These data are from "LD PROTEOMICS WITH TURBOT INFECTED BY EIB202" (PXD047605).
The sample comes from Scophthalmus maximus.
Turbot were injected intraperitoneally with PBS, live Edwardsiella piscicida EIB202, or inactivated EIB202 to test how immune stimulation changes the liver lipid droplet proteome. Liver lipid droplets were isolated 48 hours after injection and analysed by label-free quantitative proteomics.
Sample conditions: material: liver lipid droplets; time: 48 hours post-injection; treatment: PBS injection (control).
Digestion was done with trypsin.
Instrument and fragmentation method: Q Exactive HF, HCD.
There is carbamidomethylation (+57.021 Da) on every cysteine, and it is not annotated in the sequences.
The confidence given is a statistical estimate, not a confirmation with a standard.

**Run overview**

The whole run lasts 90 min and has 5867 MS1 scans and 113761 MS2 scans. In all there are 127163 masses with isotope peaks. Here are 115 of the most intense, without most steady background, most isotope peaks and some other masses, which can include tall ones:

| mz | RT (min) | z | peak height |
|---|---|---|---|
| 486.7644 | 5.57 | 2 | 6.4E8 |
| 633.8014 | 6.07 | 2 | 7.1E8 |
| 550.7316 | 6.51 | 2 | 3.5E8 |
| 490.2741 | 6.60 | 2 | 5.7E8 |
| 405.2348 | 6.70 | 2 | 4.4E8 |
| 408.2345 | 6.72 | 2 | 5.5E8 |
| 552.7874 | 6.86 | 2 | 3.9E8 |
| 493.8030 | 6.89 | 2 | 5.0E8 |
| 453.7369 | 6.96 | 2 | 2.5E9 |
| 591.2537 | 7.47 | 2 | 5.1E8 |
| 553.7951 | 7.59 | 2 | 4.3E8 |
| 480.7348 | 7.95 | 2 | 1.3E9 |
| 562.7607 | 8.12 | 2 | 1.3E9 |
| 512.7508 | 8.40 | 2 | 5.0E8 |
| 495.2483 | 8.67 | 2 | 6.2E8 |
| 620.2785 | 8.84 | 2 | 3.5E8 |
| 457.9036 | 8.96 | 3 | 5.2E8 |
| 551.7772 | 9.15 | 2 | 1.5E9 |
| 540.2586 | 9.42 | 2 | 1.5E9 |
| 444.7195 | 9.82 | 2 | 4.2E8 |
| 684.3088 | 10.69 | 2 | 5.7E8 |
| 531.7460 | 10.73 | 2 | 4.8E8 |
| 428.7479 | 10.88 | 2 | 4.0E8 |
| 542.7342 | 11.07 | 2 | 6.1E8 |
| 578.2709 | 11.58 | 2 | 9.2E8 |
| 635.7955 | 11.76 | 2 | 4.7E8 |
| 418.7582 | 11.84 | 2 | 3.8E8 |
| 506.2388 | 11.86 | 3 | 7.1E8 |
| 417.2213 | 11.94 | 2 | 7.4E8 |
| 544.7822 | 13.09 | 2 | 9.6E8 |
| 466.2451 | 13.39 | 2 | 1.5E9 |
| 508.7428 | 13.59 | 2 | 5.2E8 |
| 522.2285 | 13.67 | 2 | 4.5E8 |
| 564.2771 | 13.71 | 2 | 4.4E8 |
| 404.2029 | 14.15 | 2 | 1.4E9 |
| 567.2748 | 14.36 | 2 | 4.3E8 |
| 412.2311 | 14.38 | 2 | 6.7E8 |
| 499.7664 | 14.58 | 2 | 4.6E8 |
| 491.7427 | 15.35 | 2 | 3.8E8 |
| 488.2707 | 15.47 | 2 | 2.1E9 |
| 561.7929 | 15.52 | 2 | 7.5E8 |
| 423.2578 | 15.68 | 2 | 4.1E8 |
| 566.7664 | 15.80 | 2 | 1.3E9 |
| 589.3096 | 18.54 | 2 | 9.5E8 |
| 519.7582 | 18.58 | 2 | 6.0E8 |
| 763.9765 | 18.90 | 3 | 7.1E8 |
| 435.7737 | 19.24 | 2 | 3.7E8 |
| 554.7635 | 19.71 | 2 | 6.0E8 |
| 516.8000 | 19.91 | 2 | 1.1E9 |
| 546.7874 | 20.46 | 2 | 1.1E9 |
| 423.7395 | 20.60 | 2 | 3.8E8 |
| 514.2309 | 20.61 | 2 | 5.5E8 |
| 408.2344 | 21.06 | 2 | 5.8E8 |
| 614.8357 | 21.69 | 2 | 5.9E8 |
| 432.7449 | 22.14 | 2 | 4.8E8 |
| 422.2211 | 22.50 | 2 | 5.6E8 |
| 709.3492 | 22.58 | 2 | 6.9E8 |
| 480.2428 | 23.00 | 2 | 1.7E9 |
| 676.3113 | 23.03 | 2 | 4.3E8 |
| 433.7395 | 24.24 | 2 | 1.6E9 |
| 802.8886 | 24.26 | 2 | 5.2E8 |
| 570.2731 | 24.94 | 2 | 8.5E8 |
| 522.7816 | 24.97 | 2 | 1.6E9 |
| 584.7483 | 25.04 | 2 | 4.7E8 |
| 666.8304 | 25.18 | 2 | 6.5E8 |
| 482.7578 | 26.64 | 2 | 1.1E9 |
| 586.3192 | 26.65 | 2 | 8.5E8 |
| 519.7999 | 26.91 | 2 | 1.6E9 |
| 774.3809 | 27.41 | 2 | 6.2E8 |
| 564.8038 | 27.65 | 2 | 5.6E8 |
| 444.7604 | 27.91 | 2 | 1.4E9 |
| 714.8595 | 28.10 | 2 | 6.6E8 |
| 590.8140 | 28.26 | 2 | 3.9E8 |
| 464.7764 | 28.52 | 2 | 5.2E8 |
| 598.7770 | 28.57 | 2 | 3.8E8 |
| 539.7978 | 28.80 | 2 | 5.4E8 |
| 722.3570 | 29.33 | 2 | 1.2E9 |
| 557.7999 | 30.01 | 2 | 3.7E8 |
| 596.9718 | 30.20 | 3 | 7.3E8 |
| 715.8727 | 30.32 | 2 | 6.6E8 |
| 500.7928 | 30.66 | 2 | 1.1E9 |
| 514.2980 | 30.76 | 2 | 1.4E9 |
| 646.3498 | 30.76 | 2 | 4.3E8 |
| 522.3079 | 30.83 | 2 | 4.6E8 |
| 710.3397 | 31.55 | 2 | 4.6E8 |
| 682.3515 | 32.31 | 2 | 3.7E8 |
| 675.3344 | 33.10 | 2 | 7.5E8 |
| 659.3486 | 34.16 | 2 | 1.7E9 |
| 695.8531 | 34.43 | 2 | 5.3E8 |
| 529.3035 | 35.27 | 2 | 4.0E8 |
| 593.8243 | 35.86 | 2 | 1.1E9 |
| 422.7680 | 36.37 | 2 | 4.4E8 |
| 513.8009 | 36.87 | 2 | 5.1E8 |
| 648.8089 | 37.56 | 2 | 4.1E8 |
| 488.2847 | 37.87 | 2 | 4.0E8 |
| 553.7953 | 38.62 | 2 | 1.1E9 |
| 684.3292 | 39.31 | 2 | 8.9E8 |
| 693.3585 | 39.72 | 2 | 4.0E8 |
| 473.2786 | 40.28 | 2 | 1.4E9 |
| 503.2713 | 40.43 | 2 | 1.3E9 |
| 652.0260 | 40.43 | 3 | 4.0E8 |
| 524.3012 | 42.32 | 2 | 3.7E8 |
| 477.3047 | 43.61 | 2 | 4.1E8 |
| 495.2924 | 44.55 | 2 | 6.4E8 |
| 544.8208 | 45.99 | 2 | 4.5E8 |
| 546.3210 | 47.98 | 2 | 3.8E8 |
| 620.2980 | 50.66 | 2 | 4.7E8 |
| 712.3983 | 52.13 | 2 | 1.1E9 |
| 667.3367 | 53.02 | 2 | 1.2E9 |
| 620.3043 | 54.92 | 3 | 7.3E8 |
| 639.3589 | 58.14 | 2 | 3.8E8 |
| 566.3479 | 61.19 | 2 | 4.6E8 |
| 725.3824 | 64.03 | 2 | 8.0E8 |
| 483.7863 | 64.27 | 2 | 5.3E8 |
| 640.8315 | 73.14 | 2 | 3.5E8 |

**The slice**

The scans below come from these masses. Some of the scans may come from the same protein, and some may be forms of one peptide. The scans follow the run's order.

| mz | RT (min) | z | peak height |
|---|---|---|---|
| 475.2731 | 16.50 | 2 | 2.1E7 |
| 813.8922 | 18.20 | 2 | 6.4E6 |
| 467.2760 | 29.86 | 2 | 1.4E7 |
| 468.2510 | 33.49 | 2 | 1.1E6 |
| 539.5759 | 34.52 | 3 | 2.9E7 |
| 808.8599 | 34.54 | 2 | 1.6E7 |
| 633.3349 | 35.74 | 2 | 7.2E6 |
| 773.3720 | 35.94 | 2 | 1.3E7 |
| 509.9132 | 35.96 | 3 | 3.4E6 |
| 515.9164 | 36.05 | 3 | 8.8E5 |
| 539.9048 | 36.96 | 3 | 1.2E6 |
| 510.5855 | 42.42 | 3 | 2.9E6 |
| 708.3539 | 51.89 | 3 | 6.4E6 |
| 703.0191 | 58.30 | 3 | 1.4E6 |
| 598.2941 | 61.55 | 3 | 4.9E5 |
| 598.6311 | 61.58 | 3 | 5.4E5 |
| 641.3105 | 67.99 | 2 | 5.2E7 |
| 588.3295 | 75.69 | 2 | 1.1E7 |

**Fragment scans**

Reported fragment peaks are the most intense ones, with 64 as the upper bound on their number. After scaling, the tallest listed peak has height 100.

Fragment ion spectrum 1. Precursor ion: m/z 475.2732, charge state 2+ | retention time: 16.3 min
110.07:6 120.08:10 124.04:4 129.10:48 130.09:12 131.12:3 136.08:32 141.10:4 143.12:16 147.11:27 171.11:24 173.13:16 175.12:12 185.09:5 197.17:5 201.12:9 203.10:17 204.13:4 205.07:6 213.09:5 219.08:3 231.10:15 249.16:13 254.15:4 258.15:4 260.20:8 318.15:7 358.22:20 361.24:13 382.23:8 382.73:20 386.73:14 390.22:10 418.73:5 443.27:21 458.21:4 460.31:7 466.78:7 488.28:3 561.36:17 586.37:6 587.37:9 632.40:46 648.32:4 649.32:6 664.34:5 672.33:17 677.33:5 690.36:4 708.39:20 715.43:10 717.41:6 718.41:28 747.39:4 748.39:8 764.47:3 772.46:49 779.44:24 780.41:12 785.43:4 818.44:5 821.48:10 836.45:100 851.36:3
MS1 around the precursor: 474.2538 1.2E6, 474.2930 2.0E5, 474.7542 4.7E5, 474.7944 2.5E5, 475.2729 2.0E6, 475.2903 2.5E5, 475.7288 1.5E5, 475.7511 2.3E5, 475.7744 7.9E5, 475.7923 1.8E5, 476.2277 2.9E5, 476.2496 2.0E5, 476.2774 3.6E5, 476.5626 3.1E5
Matches:
1. IGM(ox)ATVTLK | 0.99
From: long-chain-fatty-acid--CoA ligase (zgc:101540, A0A8D3CS82)
Fragment assignments: {"836.45": "y8", "772.46": "y8-CH4SO", "129.10": "y1-H2O", "632.40": "y6", "147.11": "y1", "171.11": "b2", "779.44": "y7", "443.27": "prec-CH4SO^2+", "358.22": "y7-CH4SO^2+", "672.33": "b7-H2O", "561.36": "y5", "143.12": "a2", "173.13": "int TV-CO", "386.73": "y8-CH4SO^2+", "361.24": "y3", "130.09": "y1-NH3", "390.22": "y7^2+", "715.43": "y7-CH4SO", "201.12": "int TV", "260.20": "y2", "460.31": "y4", "318.15": "b3", "205.07": "int GM(ox)", "818.44": "y8-H2O", "418.73": "y8^2+", "785.43": "b8-H2O", "690.36": "b7", "254.15": "b3-CH4SO", "219.08": "int M(ox)A"}

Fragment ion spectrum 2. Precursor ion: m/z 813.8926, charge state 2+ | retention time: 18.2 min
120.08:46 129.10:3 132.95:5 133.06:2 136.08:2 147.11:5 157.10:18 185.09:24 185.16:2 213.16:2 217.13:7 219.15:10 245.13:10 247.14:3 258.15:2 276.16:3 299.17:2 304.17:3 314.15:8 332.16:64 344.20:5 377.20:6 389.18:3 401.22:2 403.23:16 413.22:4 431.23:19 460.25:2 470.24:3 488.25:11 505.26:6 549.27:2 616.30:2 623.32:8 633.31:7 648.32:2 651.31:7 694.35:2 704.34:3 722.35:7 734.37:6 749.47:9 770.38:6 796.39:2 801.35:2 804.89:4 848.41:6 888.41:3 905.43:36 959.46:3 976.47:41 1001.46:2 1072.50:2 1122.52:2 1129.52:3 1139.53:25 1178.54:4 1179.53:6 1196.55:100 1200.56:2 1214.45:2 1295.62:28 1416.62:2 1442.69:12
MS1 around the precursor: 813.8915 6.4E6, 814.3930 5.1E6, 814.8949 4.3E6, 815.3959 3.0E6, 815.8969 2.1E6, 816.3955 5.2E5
Matches:
1. SPFVGYAGNTQQTEK | 0.99
From: long-chain-fatty-acid--CoA ligase (zgc:101540, A0A8D3CS82)
Fragment assignments: {"1196.55": "y11", "332.16": "b3", "120.08": "imm. F", "976.47": "y9", "905.43": "y8", "1295.62": "y12", "1139.53": "y10", "185.09": "b2", "431.23": "b4", "157.10": "a2", "403.23": "a4", "1442.69": "y13", "488.25": "b5", "219.15": "int FV-CO", "245.13": "int PF", "623.32": "a6", "314.15": "b3-H2O", "633.31": "y5", "217.13": "int PF-CO", "651.31": "b6", "722.35": "b7", "505.26": "y4", "734.37": "y6", "377.20": "y3", "770.38": "y14^2+", "848.41": "y7", "1179.53": "y11-NH3", "344.20": "int PFV", "147.11": "y1", "1178.54": "y11-H2O", "804.89": "prec-H2O^2+", "413.22": "b4-H2O", "129.10": "y1-H2O", "247.14": "int FV", "470.24": "b5-H2O", "304.17": "a3", "888.41": "y8-NH3", "276.16": "y2", "704.34": "b7-H2O", "136.08": "imm. Y", "460.25": "a5", "616.30": "y5-NH3", "1122.52": "b11", "258.15": "y2-H2O", "648.32": "y12^2+", "401.22": "int PFVG", "694.35": "a7"}

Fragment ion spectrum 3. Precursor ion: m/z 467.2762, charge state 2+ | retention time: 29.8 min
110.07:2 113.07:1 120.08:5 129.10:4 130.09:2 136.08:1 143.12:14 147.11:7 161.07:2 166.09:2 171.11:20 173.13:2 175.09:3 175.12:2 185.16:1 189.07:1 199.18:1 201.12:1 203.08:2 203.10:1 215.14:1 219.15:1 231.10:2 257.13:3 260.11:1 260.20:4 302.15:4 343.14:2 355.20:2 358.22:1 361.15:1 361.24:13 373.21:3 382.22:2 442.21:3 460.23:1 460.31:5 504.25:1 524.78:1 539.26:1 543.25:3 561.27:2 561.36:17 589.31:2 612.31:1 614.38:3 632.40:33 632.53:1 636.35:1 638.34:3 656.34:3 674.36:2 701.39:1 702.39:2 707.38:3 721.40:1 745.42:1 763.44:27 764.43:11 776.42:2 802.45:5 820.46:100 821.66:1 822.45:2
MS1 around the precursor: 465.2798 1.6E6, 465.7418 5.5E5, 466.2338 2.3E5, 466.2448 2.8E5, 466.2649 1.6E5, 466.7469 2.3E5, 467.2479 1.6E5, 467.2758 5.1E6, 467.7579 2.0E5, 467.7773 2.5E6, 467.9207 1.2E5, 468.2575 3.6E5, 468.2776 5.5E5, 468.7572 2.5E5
Compared with scan 1, this peptide measures about 15.99 Da lighter. Recurring here: scan 1's b2, y1, y2, y3, y4, y5 and y6. Shifted by that mass, divided by the ion's charge: scan 1's b3 to 302.15, b7 to 674.36, y7 to 763.44, y7^2+ to 382.22, y8 to 820.46.
Matches:
1. IGMATVTLK | 0.99
From: long-chain-fatty-acid--CoA ligase (zgc:101540, A0A8D3CS82)
Fragment assignments: {"820.46": "y8", "632.40": "y6", "763.44": "y7", "171.11": "b2", "561.36": "y5", "143.12": "a2", "361.24": "y3", "147.11": "y1", "802.45": "y8-H2O", "460.31": "y4", "129.10": "y1-H2O", "302.15": "b3", "260.20": "y2", "656.34": "b7-H2O", "175.09": "int MA-CO", "373.21": "int ATVT", "614.38": "y6-H2O", "382.22": "y7^2+", "161.07": "int GM-CO", "130.09": "y1-NH3", "674.36": "b7", "203.08": "int MA", "173.13": "int TV-CO", "361.15": "int GMAT", "189.07": "int GM", "260.11": "int GMA", "745.42": "y7-H2O", "215.14": "int TL", "201.12": "int TV"}

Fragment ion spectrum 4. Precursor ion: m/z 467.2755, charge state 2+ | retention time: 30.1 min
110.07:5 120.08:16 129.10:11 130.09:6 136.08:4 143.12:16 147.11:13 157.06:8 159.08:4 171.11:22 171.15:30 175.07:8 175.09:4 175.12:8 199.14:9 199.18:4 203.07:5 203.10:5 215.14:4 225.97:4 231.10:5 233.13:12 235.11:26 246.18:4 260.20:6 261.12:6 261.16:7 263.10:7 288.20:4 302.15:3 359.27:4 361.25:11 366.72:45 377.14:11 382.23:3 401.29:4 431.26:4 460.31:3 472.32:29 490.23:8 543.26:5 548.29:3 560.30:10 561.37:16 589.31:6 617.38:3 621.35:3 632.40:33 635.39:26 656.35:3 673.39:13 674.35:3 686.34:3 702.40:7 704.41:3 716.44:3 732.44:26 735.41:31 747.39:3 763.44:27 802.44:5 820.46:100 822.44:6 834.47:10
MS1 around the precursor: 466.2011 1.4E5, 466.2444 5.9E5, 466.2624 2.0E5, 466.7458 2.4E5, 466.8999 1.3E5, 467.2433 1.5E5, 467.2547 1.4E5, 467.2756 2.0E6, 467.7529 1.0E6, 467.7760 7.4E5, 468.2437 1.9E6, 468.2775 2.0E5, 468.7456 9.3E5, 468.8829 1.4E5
The same precursor as scan 3 and at about the same time. The peaks in common include scan 3's y2, y3, y4, y5, y6, y7, y7^2+ and y8.
Matches:
1. IGMATVTLK | 0.99
From: long-chain-fatty-acid--CoA ligase (zgc:101540, A0A8D3CS82)
Fragment assignments: {"820.46": "y8", "632.40": "y6", "763.44": "y7", "171.11": "b2", "143.12": "a2", "561.37": "y5", "147.11": "y1", "361.25": "y3", "129.10": "y1-H2O", "260.20": "y2", "130.09": "y1-NH3", "802.44": "y8-H2O", "656.35": "b7-H2O", "674.35": "b7", "302.15": "b3", "460.31": "y4", "382.23": "y7^2+"}

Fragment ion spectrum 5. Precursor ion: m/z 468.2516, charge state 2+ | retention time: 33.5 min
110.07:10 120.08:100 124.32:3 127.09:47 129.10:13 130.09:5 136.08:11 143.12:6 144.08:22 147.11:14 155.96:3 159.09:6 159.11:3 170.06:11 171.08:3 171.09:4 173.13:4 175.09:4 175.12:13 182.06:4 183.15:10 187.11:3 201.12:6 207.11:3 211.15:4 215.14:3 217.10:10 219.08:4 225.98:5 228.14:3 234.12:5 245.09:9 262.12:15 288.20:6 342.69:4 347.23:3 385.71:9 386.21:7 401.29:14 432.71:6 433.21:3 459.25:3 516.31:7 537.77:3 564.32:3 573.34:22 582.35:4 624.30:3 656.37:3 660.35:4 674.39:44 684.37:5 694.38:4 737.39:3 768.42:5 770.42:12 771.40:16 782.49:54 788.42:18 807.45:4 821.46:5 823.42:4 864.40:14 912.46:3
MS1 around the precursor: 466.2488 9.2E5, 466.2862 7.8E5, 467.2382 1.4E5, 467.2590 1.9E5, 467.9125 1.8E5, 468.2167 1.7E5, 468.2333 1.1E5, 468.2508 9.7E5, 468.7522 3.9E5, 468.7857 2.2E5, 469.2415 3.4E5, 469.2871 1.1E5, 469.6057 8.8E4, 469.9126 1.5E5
Matches:
1. FNTGDLLR | 0.99
From: long-chain-fatty-acid--CoA ligase (zgc:101540, A0A8D3CS82)
Fragment assignments: {"120.08": "imm. F", "674.39": "y6", "573.34": "y5", "788.42": "y7", "771.40": "y7-NH3", "262.12": "b2", "401.29": "y3", "175.12": "y1", "770.42": "y7-H2O", "245.09": "b2-NH3", "385.71": "y7-H2O^2+", "516.31": "y4", "386.21": "y7-NH3^2+", "288.20": "y2", "234.12": "a2", "459.25": "prec-H2O^2+", "656.37": "y6-H2O"}

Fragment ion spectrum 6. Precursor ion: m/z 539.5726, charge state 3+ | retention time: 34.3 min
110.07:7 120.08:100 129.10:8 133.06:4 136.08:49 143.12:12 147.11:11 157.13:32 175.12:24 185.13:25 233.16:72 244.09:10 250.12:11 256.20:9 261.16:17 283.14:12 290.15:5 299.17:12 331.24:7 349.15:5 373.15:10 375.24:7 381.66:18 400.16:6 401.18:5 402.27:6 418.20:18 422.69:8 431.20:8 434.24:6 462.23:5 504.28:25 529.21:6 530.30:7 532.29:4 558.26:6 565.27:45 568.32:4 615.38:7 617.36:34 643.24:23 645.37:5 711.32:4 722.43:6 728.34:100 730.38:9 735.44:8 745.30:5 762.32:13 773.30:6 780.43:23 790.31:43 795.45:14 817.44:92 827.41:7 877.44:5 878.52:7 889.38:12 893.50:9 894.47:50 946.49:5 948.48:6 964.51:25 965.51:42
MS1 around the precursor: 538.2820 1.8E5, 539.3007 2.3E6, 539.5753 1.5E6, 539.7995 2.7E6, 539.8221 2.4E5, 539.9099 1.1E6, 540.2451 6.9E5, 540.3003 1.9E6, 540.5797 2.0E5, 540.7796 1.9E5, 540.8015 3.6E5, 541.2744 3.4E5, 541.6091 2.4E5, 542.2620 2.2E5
Matches:
1. FDHENFVYFQDR | 0.90
From: long-chain-fatty-acid--CoA ligase (zgc:101540, A0A8D3CS82)
Fragment assignments: {"120.08": "imm. F", "728.34": "y5", "136.08": "imm. Y", "565.27": "y4", "790.31": "b6", "175.12": "y1", "643.24": "b5", "418.20": "y3", "762.32": "a6", "889.38": "b7", "283.14": "y4^2+", "110.07": "imm. H", "827.41": "y6", "400.16": "b3", "773.30": "b6-NH3", "529.21": "b4", "290.15": "y2", "401.18": "y3-NH3", "711.32": "y5-NH3"}
Probable second peptide in the scan: LANYLETVR (2+, m/z 539.80): b2 185.13, b3 299.17, y3 375.24, y4 504.28, y5 617.36, y6 780.43, y7 894.47, y8 965.51

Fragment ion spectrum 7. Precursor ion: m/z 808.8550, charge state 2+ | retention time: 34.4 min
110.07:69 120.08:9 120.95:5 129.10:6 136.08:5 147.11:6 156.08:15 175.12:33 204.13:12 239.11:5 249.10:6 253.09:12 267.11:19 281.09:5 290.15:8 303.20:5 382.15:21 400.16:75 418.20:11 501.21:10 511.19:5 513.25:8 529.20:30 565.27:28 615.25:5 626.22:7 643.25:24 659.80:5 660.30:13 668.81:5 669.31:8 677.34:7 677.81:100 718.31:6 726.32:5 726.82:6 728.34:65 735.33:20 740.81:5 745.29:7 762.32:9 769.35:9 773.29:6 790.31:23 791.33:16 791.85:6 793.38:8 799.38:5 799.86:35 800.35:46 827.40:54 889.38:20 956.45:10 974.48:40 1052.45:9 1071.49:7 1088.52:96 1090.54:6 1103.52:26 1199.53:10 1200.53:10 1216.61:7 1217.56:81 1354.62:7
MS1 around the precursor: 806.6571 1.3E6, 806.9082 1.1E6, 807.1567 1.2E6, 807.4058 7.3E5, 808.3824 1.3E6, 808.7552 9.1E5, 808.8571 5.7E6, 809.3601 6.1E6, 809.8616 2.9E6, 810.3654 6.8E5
The same neutral mass as scan 6, in a different charge state and at about the same time. Recurring here: that scan's b6, b7, y1, y2, y3, y4, y5 and y6.
Matches:
1. FDHENFVYFQDR | 0.90
From: long-chain-fatty-acid--CoA ligase (zgc:101540, A0A8D3CS82)
Fragment assignments: {"677.81": "y10^2+", "1088.52": "y8", "1217.56": "y9", "400.16": "b3", "110.07": "imm. H", "728.34": "y5", "827.40": "y6", "800.35": "prec-NH3^2+", "974.48": "y7", "799.86": "prec-H2O^2+", "175.12": "y1", "529.20": "b4", "565.27": "y4", "643.25": "b5", "790.31": "b6", "382.15": "b3-H2O", "889.38": "b7", "735.33": "y11^2+", "267.11": "int HE", "253.09": "int DH", "418.20": "y3", "1200.53": "y9-NH3", "1199.53": "b9", "501.21": "a4", "1052.45": "b8", "120.08": "imm. F", "762.32": "a6", "669.31": "y10-NH3^2+", "290.15": "y2", "1354.62": "y10", "626.22": "b5-NH3", "1071.49": "y8-NH3", "773.29": "b6-NH3", "726.82": "y11-H2O^2+ iso1", "249.10": "int HE-H2O", "136.08": "imm. Y", "239.11": "int HE-CO", "726.32": "y11-H2O^2+", "511.19": "b4-H2O", "615.25": "a5"}

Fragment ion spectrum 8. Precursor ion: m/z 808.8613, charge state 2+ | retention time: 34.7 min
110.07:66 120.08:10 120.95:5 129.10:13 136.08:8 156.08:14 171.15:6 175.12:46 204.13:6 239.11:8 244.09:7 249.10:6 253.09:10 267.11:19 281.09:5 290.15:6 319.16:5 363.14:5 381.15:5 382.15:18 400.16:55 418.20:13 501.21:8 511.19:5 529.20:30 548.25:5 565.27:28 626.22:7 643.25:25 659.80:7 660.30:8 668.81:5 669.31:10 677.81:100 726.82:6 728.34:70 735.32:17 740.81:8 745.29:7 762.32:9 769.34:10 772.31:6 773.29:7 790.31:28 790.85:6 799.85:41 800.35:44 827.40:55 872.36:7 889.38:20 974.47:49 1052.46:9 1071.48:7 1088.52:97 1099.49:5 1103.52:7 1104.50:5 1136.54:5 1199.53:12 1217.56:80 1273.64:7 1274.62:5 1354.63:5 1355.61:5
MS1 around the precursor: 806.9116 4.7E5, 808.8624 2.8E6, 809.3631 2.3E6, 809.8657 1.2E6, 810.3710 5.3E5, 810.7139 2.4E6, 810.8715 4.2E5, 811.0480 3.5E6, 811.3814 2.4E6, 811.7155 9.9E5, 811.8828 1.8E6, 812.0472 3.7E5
The same neutral mass as scan 6, at another charge and at about the same time. Recurring here: scan 6's b6, b7, y1, y2, y3, y4, y5 and y6.
Matches:
1. FDHENFVYFQDR | 0.99
From: long-chain-fatty-acid--CoA ligase (zgc:101540, A0A8D3CS82)
Fragment assignments: {"677.81": "y10^2+", "1088.52": "y8", "1217.56": "y9", "728.34": "y5", "110.07": "imm. H", "400.16": "b3", "827.40": "y6", "974.47": "y7", "175.12": "y1", "800.35": "prec-NH3^2+", "799.85": "prec-H2O^2+", "529.20": "b4", "565.27": "y4", "790.31": "b6", "643.25": "b5", "889.38": "b7", "267.11": "int HE", "382.15": "b3-H2O", "735.32": "y11^2+", "418.20": "y3", "669.31": "y10-NH3^2+", "120.08": "imm. F", "253.09": "int DH", "762.32": "a6", "1052.46": "b8", "239.11": "int HE-CO", "501.21": "a4", "136.08": "imm. Y", "773.29": "b6-NH3", "872.36": "b7-NH3", "626.22": "b5-NH3", "244.09": "int EN", "1071.48": "y8-NH3", "249.10": "int HE-H2O", "726.82": "y11-NH3^2+", "772.31": "b6-H2O", "290.15": "y2", "381.15": "int HEN", "511.19": "b4-H2O", "668.81": "y10-H2O^2+"}

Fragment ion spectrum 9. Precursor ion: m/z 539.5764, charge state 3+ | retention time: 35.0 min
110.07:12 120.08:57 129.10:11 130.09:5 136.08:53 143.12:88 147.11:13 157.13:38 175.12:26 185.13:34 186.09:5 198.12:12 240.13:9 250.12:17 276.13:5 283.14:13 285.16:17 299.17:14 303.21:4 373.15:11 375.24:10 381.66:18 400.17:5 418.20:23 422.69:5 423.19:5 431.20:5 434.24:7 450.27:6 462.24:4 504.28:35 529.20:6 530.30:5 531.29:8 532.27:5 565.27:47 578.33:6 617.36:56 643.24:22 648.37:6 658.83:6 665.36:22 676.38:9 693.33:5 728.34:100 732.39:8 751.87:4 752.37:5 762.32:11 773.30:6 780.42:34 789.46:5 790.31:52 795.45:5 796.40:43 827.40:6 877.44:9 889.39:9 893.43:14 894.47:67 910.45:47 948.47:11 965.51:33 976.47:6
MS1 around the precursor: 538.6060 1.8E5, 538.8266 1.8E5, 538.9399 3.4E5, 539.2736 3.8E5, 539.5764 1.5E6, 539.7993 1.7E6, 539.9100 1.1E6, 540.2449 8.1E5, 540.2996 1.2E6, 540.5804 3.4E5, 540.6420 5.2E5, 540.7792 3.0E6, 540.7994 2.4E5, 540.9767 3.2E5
The same neutral mass as scan 8, in a different charge state and at about the same time. The peaks in common include scan 8's b5, b6, b7, y1, y3, y4, y5 and y6.
Matches:
1. FDHENFVYFQDR | 0.99
From: long-chain-fatty-acid--CoA ligase (zgc:101540, A0A8D3CS82)
Fragment assignments: {"728.34": "y5", "120.08": "imm. F", "136.08": "imm. Y", "790.31": "b6", "565.27": "y4", "175.12": "y1", "418.20": "y3", "643.24": "b5", "283.14": "y4^2+", "110.07": "imm. H", "762.32": "a6", "889.39": "b7", "773.30": "b6-NH3", "827.40": "y6", "529.20": "b4", "400.17": "b3"}
Probable second peptide in the scan: LANYLETVR (2+, m/z 539.80): b2 185.13, b3 299.17, y3 375.24, b4 462.24, y4 504.28, y5 617.36, y6 780.42, y7 894.47, y8 965.51

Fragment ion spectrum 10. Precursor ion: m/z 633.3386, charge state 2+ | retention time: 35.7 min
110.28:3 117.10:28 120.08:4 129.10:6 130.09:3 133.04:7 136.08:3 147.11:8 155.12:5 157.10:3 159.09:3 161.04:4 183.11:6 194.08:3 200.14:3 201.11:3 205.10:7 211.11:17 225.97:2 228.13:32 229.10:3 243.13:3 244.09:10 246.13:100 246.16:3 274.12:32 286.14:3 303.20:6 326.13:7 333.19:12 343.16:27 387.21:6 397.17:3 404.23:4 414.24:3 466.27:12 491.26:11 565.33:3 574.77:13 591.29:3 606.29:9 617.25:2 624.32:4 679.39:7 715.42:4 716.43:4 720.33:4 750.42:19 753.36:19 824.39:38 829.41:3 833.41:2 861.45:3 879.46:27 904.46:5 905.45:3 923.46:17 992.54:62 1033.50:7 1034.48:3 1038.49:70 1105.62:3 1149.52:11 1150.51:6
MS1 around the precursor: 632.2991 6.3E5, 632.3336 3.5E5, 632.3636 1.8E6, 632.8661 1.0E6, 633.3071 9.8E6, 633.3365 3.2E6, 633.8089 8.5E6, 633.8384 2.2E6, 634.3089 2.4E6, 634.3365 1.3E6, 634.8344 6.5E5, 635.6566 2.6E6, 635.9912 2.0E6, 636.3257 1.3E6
Matches:
1. CILEANVYGVK | 0.90
From: long-chain-fatty-acid--CoA ligase (zgc:101540, A0A8D3CS82)
Fragment assignments: {"246.13": "a2", "992.54": "y9", "274.12": "b2", "879.46": "y8", "750.42": "y7", "466.27": "y4", "147.11": "y1", "133.04": "a1", "129.10": "y1-H2O", "387.21": "b3", "303.20": "y3", "624.32": "prec-H2O^2+", "157.10": "int GV", "130.09": "y1-NH3", "243.13": "int LE", "136.08": "imm. Y", "861.45": "y8-H2O", "565.33": "y5", "1105.62": "y10"}
Probable second peptide in the scan: VQDVAFDSAWK (2+, m/z 633.31): b2 228.13, y2 333.19, b3 343.16, y3 404.23, y4 491.26, y5 606.29, y6 753.36, y7 824.39, y8 923.46, y9 1038.49

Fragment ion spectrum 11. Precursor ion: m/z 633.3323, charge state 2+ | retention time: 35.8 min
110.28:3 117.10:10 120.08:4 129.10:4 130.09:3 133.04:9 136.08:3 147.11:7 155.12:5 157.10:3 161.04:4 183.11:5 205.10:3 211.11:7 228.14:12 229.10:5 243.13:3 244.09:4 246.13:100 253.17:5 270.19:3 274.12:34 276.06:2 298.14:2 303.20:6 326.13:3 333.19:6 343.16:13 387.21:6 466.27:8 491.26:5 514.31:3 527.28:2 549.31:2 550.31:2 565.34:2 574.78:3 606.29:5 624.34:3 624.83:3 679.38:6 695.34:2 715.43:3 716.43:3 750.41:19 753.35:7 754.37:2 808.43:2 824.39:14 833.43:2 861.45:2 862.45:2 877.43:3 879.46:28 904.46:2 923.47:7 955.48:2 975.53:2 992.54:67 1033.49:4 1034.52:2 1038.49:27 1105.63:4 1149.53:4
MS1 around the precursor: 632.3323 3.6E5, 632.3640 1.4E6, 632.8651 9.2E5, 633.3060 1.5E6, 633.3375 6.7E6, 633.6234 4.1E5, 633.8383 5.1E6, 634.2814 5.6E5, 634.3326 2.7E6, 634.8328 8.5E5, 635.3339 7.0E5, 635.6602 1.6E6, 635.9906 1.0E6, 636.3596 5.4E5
The same precursor as scan 10 and at about the same time. The peaks in common include that scan's y1, y3, y4, y5, y7, y8, y9 and y10.
Matches:
1. CILEANVYGVK | 0.99
From: long-chain-fatty-acid--CoA ligase (zgc:101540, A0A8D3CS82)
Fragment assignments: {"246.13": "a2", "992.54": "y9", "274.12": "b2", "879.46": "y8", "750.41": "y7", "133.04": "a1", "466.27": "y4", "147.11": "y1", "303.20": "y3", "387.21": "b3", "679.38": "y6", "129.10": "y1-H2O", "1105.63": "y10", "130.09": "y1-NH3", "243.13": "int LE", "157.10": "int GV", "136.08": "imm. Y", "565.34": "y5", "861.45": "y8-H2O", "975.53": "y9-NH3"}
Probable second peptide in the scan: VQDVAFDSAWK (2+, m/z 633.31): b2 228.14, y2 333.19, b3 343.16, y4 491.26, y5 606.29, y6 753.35, y7 824.39, y8 923.47, y9 1038.49

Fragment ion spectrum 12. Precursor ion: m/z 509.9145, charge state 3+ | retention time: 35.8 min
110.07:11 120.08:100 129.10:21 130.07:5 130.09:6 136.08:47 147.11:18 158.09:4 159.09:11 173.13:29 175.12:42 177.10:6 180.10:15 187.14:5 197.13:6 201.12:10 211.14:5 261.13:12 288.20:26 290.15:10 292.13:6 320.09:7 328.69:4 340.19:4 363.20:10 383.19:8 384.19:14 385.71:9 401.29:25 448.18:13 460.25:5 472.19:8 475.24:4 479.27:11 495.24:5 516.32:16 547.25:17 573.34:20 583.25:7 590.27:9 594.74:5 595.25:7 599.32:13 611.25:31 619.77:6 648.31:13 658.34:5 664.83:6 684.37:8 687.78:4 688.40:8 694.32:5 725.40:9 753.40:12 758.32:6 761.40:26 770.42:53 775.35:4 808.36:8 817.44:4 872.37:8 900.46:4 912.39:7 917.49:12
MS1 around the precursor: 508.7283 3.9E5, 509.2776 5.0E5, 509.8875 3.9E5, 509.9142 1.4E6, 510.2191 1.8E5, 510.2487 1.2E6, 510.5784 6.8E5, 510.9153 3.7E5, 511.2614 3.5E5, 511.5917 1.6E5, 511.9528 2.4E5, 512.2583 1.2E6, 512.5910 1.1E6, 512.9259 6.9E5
Compared with scan 5, this peptide measures about 592.23 Da heavier. Recurring here: that scan's y1, y2, y3, y4 and y5.
Matches:
1. KGDM(ox)YFNT(-h2o)GDLLR | 0.90
From: long-chain-fatty-acid--CoA ligase (zgc:101540, A0A8D3CS82)
Fragment assignments: {"120.08": "imm. F", "770.42": "y7", "136.08": "imm. Y", "175.12": "y1", "611.25": "b5", "288.20": "y2", "401.29": "y3", "573.34": "y5", "547.25": "b5-CH4SO", "516.32": "y4", "384.19": "b4-CH4SO", "448.18": "b4", "753.40": "y7-NH3", "917.49": "y8", "385.71": "y7^2+", "872.37": "b7", "808.36": "b7-CH4SO", "583.25": "a5", "320.09": "int GDM(ox)", "758.32": "b6", "694.32": "b6-CH4SO", "328.69": "y6^2+", "158.09": "y1-NH3", "900.46": "y8-NH3"}

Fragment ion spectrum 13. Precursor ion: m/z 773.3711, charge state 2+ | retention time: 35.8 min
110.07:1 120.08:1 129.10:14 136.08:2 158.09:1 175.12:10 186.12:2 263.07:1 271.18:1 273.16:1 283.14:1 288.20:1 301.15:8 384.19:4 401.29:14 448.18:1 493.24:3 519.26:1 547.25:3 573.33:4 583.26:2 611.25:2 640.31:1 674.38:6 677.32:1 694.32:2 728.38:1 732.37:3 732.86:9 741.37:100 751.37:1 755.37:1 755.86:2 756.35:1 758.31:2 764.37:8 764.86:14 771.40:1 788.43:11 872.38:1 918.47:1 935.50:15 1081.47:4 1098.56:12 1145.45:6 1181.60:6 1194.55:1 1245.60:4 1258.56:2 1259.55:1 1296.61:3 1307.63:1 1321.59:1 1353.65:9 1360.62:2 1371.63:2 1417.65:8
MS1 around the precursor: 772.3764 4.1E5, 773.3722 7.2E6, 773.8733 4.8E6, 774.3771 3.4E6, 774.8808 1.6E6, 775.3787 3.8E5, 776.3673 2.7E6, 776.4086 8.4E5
Compared with scan 12, the neutral mass is about 18.01 Da heavier. The peaks in common include scan 12's b4, b5, b6, b7, y1, y2, y3 and y5. Moved by the same mass: that scan's y7 to 788.43, y8 to 935.50.
Matches:
1. KGDM(ox)YFNTGDLLR | 0.99
From: long-chain-fatty-acid--CoA ligase (zgc:101540, A0A8D3CS82)
Fragment assignments: {"741.37": "prec-CH4SO^2+", "935.50": "y8", "764.86": "prec-NH3^2+", "401.29": "y3", "1098.56": "y9", "788.43": "y7", "175.12": "y1", "1353.65": "y12-CH4SO", "301.15": "b3", "1417.65": "y12", "764.37": "prec-H2O^2+", "674.38": "y6", "1181.60": "y10-CH4SO", "1145.45": "b10", "573.33": "y5", "1245.60": "y10", "384.19": "b4-CH4SO", "547.25": "b5-CH4SO", "1296.61": "y11-CH4SO", "694.32": "b6-CH4SO", "758.31": "b6", "186.12": "b2", "1360.62": "y11", "1258.56": "b11", "611.25": "b5", "136.08": "imm. Y", "1371.63": "b12", "583.26": "a5", "283.14": "b3-H2O", "120.08": "imm. F", "288.20": "y2", "271.18": "y2-NH3", "918.47": "y8-NH3", "1307.63": "b12-CH4SO", "872.38": "b7", "448.18": "b4", "677.32": "b12-H2O^2+", "771.40": "y7-NH3", "273.16": "a3", "158.09": "y1-NH3", "263.07": "int DM(ox)"}

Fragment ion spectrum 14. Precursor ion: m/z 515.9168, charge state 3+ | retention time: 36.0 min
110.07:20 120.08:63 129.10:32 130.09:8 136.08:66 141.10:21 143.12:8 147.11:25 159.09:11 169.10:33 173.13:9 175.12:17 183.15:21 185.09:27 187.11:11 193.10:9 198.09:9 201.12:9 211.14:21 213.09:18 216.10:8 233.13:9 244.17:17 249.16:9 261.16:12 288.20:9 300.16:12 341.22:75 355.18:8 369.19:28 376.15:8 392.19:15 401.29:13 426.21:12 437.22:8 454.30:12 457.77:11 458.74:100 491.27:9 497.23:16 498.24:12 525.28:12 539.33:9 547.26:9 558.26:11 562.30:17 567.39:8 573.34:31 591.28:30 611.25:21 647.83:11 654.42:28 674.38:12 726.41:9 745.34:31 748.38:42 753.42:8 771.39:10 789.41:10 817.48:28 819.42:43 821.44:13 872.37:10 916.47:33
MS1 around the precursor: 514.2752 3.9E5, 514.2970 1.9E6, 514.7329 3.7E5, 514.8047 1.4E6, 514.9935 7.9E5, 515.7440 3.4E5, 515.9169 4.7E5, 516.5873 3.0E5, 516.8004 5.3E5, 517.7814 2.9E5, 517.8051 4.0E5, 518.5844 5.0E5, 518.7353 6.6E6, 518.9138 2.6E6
Same neutral mass as scan 13, at another charge and at about the same time. Shared peaks include scan 13's b5, b7, y1, y2, y3, y5 and y6.
Matches:
1. KGDM(ox)YFNTGDLLR | 0.99
From: long-chain-fatty-acid--CoA ligase (zgc:101540, A0A8D3CS82)
Fragment assignments: {"136.08": "imm. Y", "120.08": "imm. F", "169.10": "b2-NH3", "573.34": "y5", "611.25": "b5", "175.12": "y1", "401.29": "y3", "674.38": "y6", "771.39": "y7-NH3", "872.37": "b7", "288.20": "y2"}
Probable second peptide in the scan: DPYSILPPK (2+, m/z 515.28): y1 147.11, b2 213.09, y2 244.17, y3 341.22, b3 376.15, y4 454.30, y5 567.39, y6 654.42, y7 817.48

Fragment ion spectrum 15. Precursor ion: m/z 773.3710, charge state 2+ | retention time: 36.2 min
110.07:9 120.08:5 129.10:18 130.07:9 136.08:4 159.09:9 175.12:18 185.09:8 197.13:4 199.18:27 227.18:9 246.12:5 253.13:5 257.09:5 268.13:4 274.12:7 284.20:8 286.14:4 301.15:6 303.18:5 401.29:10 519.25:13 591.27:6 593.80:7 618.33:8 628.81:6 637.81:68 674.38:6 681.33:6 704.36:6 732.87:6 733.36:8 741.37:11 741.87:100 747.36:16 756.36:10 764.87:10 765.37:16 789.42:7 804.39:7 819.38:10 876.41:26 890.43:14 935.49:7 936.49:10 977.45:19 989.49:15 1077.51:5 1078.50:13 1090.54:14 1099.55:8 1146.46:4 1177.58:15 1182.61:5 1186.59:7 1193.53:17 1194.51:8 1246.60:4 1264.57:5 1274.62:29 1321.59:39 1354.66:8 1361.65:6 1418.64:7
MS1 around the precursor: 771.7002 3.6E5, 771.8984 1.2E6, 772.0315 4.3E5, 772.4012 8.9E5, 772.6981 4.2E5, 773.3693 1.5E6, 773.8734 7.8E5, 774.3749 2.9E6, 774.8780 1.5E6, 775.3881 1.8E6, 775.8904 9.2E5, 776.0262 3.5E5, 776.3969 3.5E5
Same precursor as scan 13 and at about the same time. Shared peaks include scan 13's b3, y1, y3, y6 and y8.
Matches:
1. KGDM(ox)YFNTGDLLR | 0.90
From: long-chain-fatty-acid--CoA ligase (zgc:101540, A0A8D3CS82)
Fragment assignments: {"175.12": "y1", "741.37": "prec-CH4SO^2+", "401.29": "y3", "935.49": "y8", "674.38": "y6", "301.15": "b3", "120.08": "imm. F", "136.08": "imm. Y"}

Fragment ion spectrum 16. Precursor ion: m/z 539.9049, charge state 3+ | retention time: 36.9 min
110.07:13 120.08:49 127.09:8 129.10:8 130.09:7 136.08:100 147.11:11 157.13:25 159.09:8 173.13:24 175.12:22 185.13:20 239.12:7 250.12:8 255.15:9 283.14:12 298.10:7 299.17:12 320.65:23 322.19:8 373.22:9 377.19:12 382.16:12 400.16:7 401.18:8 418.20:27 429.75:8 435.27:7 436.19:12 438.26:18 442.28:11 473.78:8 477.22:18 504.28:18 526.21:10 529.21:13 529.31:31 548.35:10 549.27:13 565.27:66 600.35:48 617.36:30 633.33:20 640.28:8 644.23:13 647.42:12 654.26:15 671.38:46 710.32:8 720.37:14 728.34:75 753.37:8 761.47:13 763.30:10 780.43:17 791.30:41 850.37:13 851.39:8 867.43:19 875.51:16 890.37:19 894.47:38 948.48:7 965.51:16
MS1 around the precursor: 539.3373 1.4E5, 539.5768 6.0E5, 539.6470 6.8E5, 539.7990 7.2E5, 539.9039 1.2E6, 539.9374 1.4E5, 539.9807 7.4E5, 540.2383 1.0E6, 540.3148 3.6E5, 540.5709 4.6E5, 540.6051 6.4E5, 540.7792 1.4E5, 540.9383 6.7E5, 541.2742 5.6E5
Relative to scan 8, the neutral mass is about 0.98 Da heavier. Shared peaks include that scan's b3, b4, y1, y3, y4 and y5. Shifted by that mass: scan 8's b5 to 644.23, b6 to 791.30, b7 to 890.37.
Matches:
1. FDHEN(deam)FVYFQDR | 0.99
From: long-chain-fatty-acid--CoA ligase (zgc:101540, A0A8D3CS82)
Fragment assignments: {"136.08": "imm. Y", "728.34": "y5", "565.27": "y4", "120.08": "imm. F", "791.30": "b6", "418.20": "y3", "175.12": "y1", "890.37": "b7", "529.21": "b4", "110.07": "imm. H", "644.23": "b5", "382.16": "b3-H2O", "283.14": "y4^2+", "763.30": "a6", "401.18": "y3-NH3", "400.16": "b3"}

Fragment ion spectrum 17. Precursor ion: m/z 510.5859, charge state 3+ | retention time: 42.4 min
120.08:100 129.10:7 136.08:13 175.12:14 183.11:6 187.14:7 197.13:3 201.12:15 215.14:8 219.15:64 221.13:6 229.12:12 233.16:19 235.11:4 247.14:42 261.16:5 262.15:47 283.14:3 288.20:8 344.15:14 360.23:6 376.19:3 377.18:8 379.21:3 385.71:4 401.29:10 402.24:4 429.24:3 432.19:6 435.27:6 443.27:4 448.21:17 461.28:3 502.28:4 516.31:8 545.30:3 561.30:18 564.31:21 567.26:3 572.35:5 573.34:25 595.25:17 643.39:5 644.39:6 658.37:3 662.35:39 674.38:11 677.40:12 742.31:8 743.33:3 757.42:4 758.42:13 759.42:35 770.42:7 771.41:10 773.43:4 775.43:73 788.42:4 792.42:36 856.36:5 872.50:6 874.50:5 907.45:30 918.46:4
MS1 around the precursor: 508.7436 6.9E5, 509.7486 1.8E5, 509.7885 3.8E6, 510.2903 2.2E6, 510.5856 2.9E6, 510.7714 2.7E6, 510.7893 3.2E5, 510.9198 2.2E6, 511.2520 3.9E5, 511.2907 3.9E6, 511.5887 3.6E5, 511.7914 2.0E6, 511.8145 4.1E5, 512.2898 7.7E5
Compared with scan 15, this peptide measures about 15.99 Da lighter. Shared peaks include scan 15's y1, y3 and y6.
Matches:
1. KGDMYFNTGDLLR | 0.99
From: long-chain-fatty-acid--CoA ligase (zgc:101540, A0A8D3CS82)
Fragment assignments: {"120.08": "imm. F", "573.34": "y5", "595.25": "b5", "175.12": "y1", "136.08": "imm. Y", "674.38": "y6", "771.41": "y7-NH3", "401.29": "y3", "288.20": "y2", "742.31": "b6", "516.31": "y4", "770.42": "y7-H2O", "432.19": "b4", "856.36": "b7", "788.42": "y7", "918.46": "y8-NH3", "385.71": "y7-H2O^2+", "567.26": "a5", "283.14": "b3-H2O"}

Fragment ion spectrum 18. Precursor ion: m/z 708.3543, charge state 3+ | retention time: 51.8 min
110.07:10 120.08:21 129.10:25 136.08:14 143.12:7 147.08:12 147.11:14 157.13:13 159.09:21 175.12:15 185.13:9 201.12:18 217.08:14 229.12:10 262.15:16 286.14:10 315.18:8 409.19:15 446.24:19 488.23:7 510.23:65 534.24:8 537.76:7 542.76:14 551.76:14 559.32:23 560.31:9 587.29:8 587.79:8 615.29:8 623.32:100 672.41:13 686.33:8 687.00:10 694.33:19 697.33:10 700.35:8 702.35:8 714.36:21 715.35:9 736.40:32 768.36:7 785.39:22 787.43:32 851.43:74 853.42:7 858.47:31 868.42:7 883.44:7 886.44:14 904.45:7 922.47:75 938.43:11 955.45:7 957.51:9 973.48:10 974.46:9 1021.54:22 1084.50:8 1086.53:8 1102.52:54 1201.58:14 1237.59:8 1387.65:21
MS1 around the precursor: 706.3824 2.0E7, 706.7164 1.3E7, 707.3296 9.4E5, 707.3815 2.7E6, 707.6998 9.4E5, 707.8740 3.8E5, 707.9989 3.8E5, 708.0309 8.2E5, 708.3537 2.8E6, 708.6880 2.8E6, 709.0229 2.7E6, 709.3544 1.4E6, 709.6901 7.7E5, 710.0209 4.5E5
Matches:
1. WKGENVATSEVADILTM(ox)SR | 0.95
2. KWGENVATSEVADILTM(ox)SR | 0.05
From: long-chain-fatty-acid--CoA ligase (zgc:101540, A0A8D3CS82)
Fragment assignments under the best match: {"623.32": "y5", "922.47": "y8", "851.43": "y7", "510.23": "y4", "1102.52": "b10", "736.40": "y6", "787.43": "y7-CH4SO", "858.47": "y8-CH4SO", "559.32": "y5-CH4SO", "1021.54": "y9", "785.39": "b7", "159.09": "imm. W", "1387.65": "b13", "714.36": "b6", "446.24": "y4-CH4SO", "694.33": "b13^2+", "201.12": "int EV-CO", "262.15": "y2", "409.19": "y3", "175.12": "y1", "551.76": "b10^2+", "886.44": "b8", "542.76": "b10-H2O^2+", "217.08": "int SE", "1201.58": "b11", "672.41": "y6-CH4SO", "229.12": "int EV", "697.33": "b6-NH3", "286.14": "int VAD", "973.48": "b9", "1084.50": "b10-H2O", "315.18": "b2", "615.29": "b5", "702.35": "prec-H2O^3+", "587.29": "a5", "768.36": "b7-NH3", "904.45": "y8-H2O", "955.45": "b9-H2O"}

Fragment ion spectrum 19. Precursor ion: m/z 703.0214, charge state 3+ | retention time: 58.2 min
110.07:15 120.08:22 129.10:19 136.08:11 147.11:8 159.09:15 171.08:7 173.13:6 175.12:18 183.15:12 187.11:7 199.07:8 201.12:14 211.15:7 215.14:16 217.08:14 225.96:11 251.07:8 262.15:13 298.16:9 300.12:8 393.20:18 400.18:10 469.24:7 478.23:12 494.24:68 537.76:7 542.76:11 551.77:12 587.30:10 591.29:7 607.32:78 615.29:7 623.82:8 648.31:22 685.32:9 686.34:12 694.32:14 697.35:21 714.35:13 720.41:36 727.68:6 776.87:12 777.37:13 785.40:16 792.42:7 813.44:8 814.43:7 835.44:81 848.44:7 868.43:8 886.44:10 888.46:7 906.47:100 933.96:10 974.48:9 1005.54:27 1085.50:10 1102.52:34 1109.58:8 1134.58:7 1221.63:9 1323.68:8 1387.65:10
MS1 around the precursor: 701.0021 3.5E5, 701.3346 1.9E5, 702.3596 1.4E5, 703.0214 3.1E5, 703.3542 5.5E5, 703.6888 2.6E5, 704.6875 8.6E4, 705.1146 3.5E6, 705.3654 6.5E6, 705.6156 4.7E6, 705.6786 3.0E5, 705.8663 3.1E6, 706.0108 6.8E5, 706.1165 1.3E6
Compared with scan 18, the neutral mass is about 16.00 Da lighter. The peaks in common include that scan's b7, b8, b10, b10^2+, b13, b13^2+, y1 and y2. Moved by the same mass: that scan's y3 to 393.20, y4 to 494.24, y5 to 607.32, y6 to 720.41, y7 to 835.44.
Matches:
1. WKGENVATSEVADILTMSR | 0.98
From: long-chain-fatty-acid--CoA ligase (zgc:101540, A0A8D3CS82)
Fragment assignments: {"906.47": "y8", "835.44": "y7", "607.32": "y5", "494.24": "y4", "720.41": "y6", "1102.52": "b10", "1005.54": "y9", "697.35": "y13^2+", "393.20": "y3", "175.12": "y1", "215.14": "int LT", "785.40": "b7", "159.09": "imm. W", "694.32": "b13^2+", "217.08": "int SE", "714.35": "b6", "262.15": "y2", "551.77": "b10^2+", "478.23": "b9-H2O^2+", "542.76": "b10-H2O^2+", "886.44": "b8", "1085.50": "b10-NH3", "1387.65": "b13", "400.18": "int GENV", "298.16": "b2-NH3", "685.32": "b13-H2O^2+", "1221.63": "y11", "199.07": "int SE-H2O", "868.43": "y16^2+", "888.46": "y8-H2O", "615.29": "b5", "1134.58": "y10"}

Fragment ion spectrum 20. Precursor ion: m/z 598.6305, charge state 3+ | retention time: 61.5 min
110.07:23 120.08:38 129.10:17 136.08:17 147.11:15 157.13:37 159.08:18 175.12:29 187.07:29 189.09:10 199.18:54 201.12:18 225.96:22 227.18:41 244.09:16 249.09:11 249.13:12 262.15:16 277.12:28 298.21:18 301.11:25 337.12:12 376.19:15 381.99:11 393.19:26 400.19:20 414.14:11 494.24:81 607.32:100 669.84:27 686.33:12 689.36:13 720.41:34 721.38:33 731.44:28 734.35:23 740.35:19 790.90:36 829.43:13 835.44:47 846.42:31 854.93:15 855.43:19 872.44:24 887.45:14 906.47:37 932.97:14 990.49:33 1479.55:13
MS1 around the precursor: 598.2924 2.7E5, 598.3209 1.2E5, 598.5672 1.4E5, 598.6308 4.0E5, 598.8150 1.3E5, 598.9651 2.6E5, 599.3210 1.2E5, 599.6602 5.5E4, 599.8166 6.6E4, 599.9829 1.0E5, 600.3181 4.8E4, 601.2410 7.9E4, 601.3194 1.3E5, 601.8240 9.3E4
Matches:
1. GENVATSEVADILTMSR as its M+1 isotope | 0.99
From: long-chain-fatty-acid--CoA ligase (zgc:101540, A0A8D3CS82)
Fragment assignments: {"607.32": "y5", "494.24": "y4", "835.44": "y7", "906.47": "y8", "720.41": "y6", "187.07": "b2", "175.12": "y1", "393.19": "y3", "301.11": "b3", "400.19": "b4", "159.08": "a2", "262.15": "y2"}

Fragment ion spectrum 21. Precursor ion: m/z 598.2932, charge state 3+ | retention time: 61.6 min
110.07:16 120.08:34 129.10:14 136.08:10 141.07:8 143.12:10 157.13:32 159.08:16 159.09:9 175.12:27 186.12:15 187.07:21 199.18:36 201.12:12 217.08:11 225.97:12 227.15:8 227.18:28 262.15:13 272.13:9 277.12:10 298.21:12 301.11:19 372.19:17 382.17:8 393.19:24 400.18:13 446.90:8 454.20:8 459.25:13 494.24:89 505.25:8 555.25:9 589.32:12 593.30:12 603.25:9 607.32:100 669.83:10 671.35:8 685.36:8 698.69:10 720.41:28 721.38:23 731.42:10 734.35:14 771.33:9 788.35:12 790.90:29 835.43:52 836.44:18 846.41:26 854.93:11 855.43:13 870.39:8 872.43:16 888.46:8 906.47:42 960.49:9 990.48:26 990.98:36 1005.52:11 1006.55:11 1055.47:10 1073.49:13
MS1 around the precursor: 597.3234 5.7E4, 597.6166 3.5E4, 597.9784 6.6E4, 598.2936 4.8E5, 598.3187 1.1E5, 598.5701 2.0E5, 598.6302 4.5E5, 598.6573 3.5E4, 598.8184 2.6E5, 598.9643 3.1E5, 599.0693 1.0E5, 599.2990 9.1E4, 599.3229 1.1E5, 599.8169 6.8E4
Compared with scan 19, this peptide measures about 314.18 Da lighter. The peaks in common include that scan's y2, y3, y4, y5, y6, y7, y8 and y9. Shifted by that mass: that scan's b5 to 301.11 (b3 here), b10 to 788.35 (b8 here), b13 to 1073.49 (b11 here).
Matches:
1. GENVATSEVADILTMSR | 0.90
From: long-chain-fatty-acid--CoA ligase (zgc:101540, A0A8D3CS82)
Fragment assignments: {"607.32": "y5", "494.24": "y4", "835.43": "y7", "906.47": "y8", "199.18": "int IL-CO", "720.41": "y6", "227.18": "int IL", "175.12": "y1", "393.19": "y3", "187.07": "b2", "301.11": "b3", "372.19": "a4", "159.08": "a2", "262.15": "y2", "1073.49": "b11", "400.18": "b4", "788.35": "b8", "589.32": "y5-H2O", "1005.52": "y9", "217.08": "int SE", "1055.47": "b11-H2O", "454.20": "b5-NH3", "888.46": "y8-H2O", "382.17": "b4-H2O", "870.39": "b9-NH3"}

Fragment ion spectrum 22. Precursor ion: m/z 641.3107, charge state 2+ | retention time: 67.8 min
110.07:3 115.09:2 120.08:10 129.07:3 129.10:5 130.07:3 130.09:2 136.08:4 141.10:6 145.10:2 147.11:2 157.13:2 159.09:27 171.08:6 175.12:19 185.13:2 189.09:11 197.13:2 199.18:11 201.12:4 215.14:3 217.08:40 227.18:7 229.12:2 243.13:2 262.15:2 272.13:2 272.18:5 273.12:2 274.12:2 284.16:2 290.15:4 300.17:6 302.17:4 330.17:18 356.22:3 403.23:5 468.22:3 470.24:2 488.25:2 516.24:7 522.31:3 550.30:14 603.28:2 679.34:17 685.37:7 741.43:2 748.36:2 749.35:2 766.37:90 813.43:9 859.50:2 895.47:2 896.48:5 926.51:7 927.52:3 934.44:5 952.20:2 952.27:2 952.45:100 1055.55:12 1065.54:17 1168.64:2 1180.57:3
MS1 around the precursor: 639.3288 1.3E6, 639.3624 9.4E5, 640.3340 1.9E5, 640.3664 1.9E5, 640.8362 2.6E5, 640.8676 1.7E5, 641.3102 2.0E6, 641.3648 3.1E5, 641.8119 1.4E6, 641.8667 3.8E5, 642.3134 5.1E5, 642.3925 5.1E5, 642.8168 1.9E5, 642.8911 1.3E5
Matches:
1. TDIWSEFLDR | 0.99
From: long-chain-fatty-acid--CoA ligase (zgc:101540, A0A8D3CS82)
Fragment assignments: {"952.45": "y7", "766.37": "y6", "217.08": "b2", "159.09": "imm. W", "175.12": "y1", "330.17": "b3", "679.34": "y5", "1065.54": "y8", "550.30": "y4", "189.09": "a2", "120.08": "imm. F", "516.24": "b4", "300.17": "int IW", "403.23": "y3", "272.18": "int IW-CO", "934.44": "y7-H2O", "290.15": "y2", "302.17": "a3", "201.12": "int DI-CO", "468.22": "y7-NH3^2+", "1180.57": "y9", "748.36": "y6-H2O", "603.28": "b5", "229.12": "int DI", "273.12": "y2-NH3", "274.12": "int WS", "749.35": "y6-NH3", "488.25": "a4"}
Probable second peptide in the scan: LLELQYFISR (2+, m/z 641.36): b2 227.18, y2 262.15, b3 356.22, y4 522.31, y5 685.37, y6 813.43, y7 926.51, y8 1055.55, y9 1168.64

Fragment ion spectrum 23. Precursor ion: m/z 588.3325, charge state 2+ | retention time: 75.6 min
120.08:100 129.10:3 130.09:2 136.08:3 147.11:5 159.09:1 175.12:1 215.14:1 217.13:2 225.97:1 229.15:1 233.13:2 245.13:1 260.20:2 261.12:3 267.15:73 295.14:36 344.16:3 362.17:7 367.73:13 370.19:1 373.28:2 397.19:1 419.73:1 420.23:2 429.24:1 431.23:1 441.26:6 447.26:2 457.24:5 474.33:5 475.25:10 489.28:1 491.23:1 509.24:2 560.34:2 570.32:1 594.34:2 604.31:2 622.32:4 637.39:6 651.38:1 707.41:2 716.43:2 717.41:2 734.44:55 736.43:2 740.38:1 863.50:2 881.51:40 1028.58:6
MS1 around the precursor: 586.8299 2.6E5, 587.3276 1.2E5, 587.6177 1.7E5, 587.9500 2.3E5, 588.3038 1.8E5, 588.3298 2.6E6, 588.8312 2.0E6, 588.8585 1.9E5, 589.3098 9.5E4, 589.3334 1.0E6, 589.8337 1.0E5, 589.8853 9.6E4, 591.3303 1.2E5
Matches:
1. FFFPYTLIK | 0.90
From: long-chain-fatty-acid--CoA ligase (zgc:101540, A0A8D3CS82)
Fragment assignments: {"120.08": "imm. F", "267.15": "a2", "734.44": "y6", "881.51": "y7", "295.14": "b2", "367.73": "y6^2+", "475.25": "int PYTL", "362.17": "int PYT", "441.26": "y7^2+", "637.39": "y5", "1028.58": "y8", "147.11": "y1", "474.33": "y4", "344.16": "int PYT-H2O", "136.08": "imm. Y", "129.10": "y1-H2O", "261.12": "int PY", "373.28": "y3", "863.50": "y7-H2O", "233.13": "int PY-CO", "260.20": "y2", "509.24": "int FPYT", "130.09": "y1-NH3", "716.43": "y6-H2O", "217.13": "int FP-CO", "215.14": "int TL", "245.13": "int FP", "229.15": "y4-NH3^2+"}

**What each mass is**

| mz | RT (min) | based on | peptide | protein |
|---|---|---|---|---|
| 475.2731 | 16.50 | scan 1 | IGM(ox)ATVTLK | long-chain-fatty-acid--CoA ligase (A0A8D3CS82) |
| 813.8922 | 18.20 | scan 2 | SPFVGYAGNTQQTEK | long-chain-fatty-acid--CoA ligase (A0A8D3CS82) |
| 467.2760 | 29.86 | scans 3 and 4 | IGMATVTLK | long-chain-fatty-acid--CoA ligase (A0A8D3CS82) |
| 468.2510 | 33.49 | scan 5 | FNTGDLLR | long-chain-fatty-acid--CoA ligase (A0A8D3CS82) |
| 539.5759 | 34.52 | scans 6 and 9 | FDHENFVYFQDR | long-chain-fatty-acid--CoA ligase (A0A8D3CS82) |
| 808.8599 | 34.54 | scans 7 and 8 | FDHENFVYFQDR | long-chain-fatty-acid--CoA ligase (A0A8D3CS82) |
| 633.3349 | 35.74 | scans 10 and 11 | CILEANVYGVK | long-chain-fatty-acid--CoA ligase (A0A8D3CS82) |
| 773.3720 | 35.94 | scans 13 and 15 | KGDM(ox)YFNTGDLLR | long-chain-fatty-acid--CoA ligase (A0A8D3CS82) |
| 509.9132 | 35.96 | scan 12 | KGDM(ox)YFNT(-h2o)GDLLR | long-chain-fatty-acid--CoA ligase (A0A8D3CS82) |
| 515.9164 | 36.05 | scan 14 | KGDM(ox)YFNTGDLLR | long-chain-fatty-acid--CoA ligase (A0A8D3CS82) |
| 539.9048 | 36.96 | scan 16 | FDHEN(deam)FVYFQDR | long-chain-fatty-acid--CoA ligase (A0A8D3CS82) |
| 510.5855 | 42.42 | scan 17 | KGDMYFNTGDLLR | long-chain-fatty-acid--CoA ligase (A0A8D3CS82) |
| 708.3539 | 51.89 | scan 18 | WKGENVATSEVADILTM(ox)SR | long-chain-fatty-acid--CoA ligase (A0A8D3CS82) |
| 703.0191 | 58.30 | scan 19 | WKGENVATSEVADILTMSR | long-chain-fatty-acid--CoA ligase (A0A8D3CS82) |
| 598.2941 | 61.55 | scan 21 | GENVATSEVADILTMSR | long-chain-fatty-acid--CoA ligase (A0A8D3CS82) |
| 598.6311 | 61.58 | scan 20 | GENVATSEVADILTMSR as its M+1 isotope | long-chain-fatty-acid--CoA ligase (A0A8D3CS82) |
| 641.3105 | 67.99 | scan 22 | TDIWSEFLDR | long-chain-fatty-acid--CoA ligase (A0A8D3CS82) |
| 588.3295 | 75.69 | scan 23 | FFFPYTLIK | long-chain-fatty-acid--CoA ligase (A0A8D3CS82) |

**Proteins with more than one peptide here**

- Scans 1, 2, 3, 4, 5, 6, 7, 8, 9, 10, 11, 12, 13, 14, 15, 16, 17, 18, 19, 20, 21, 22 and 23: 10 peptides of long-chain-fatty-acid--CoA ligase (zgc:101540, A0A8D3CS82). These scans cover residues 445-454, 492-500, 535-549, 558-582, 589-618 and 626-634 of its 722 residues.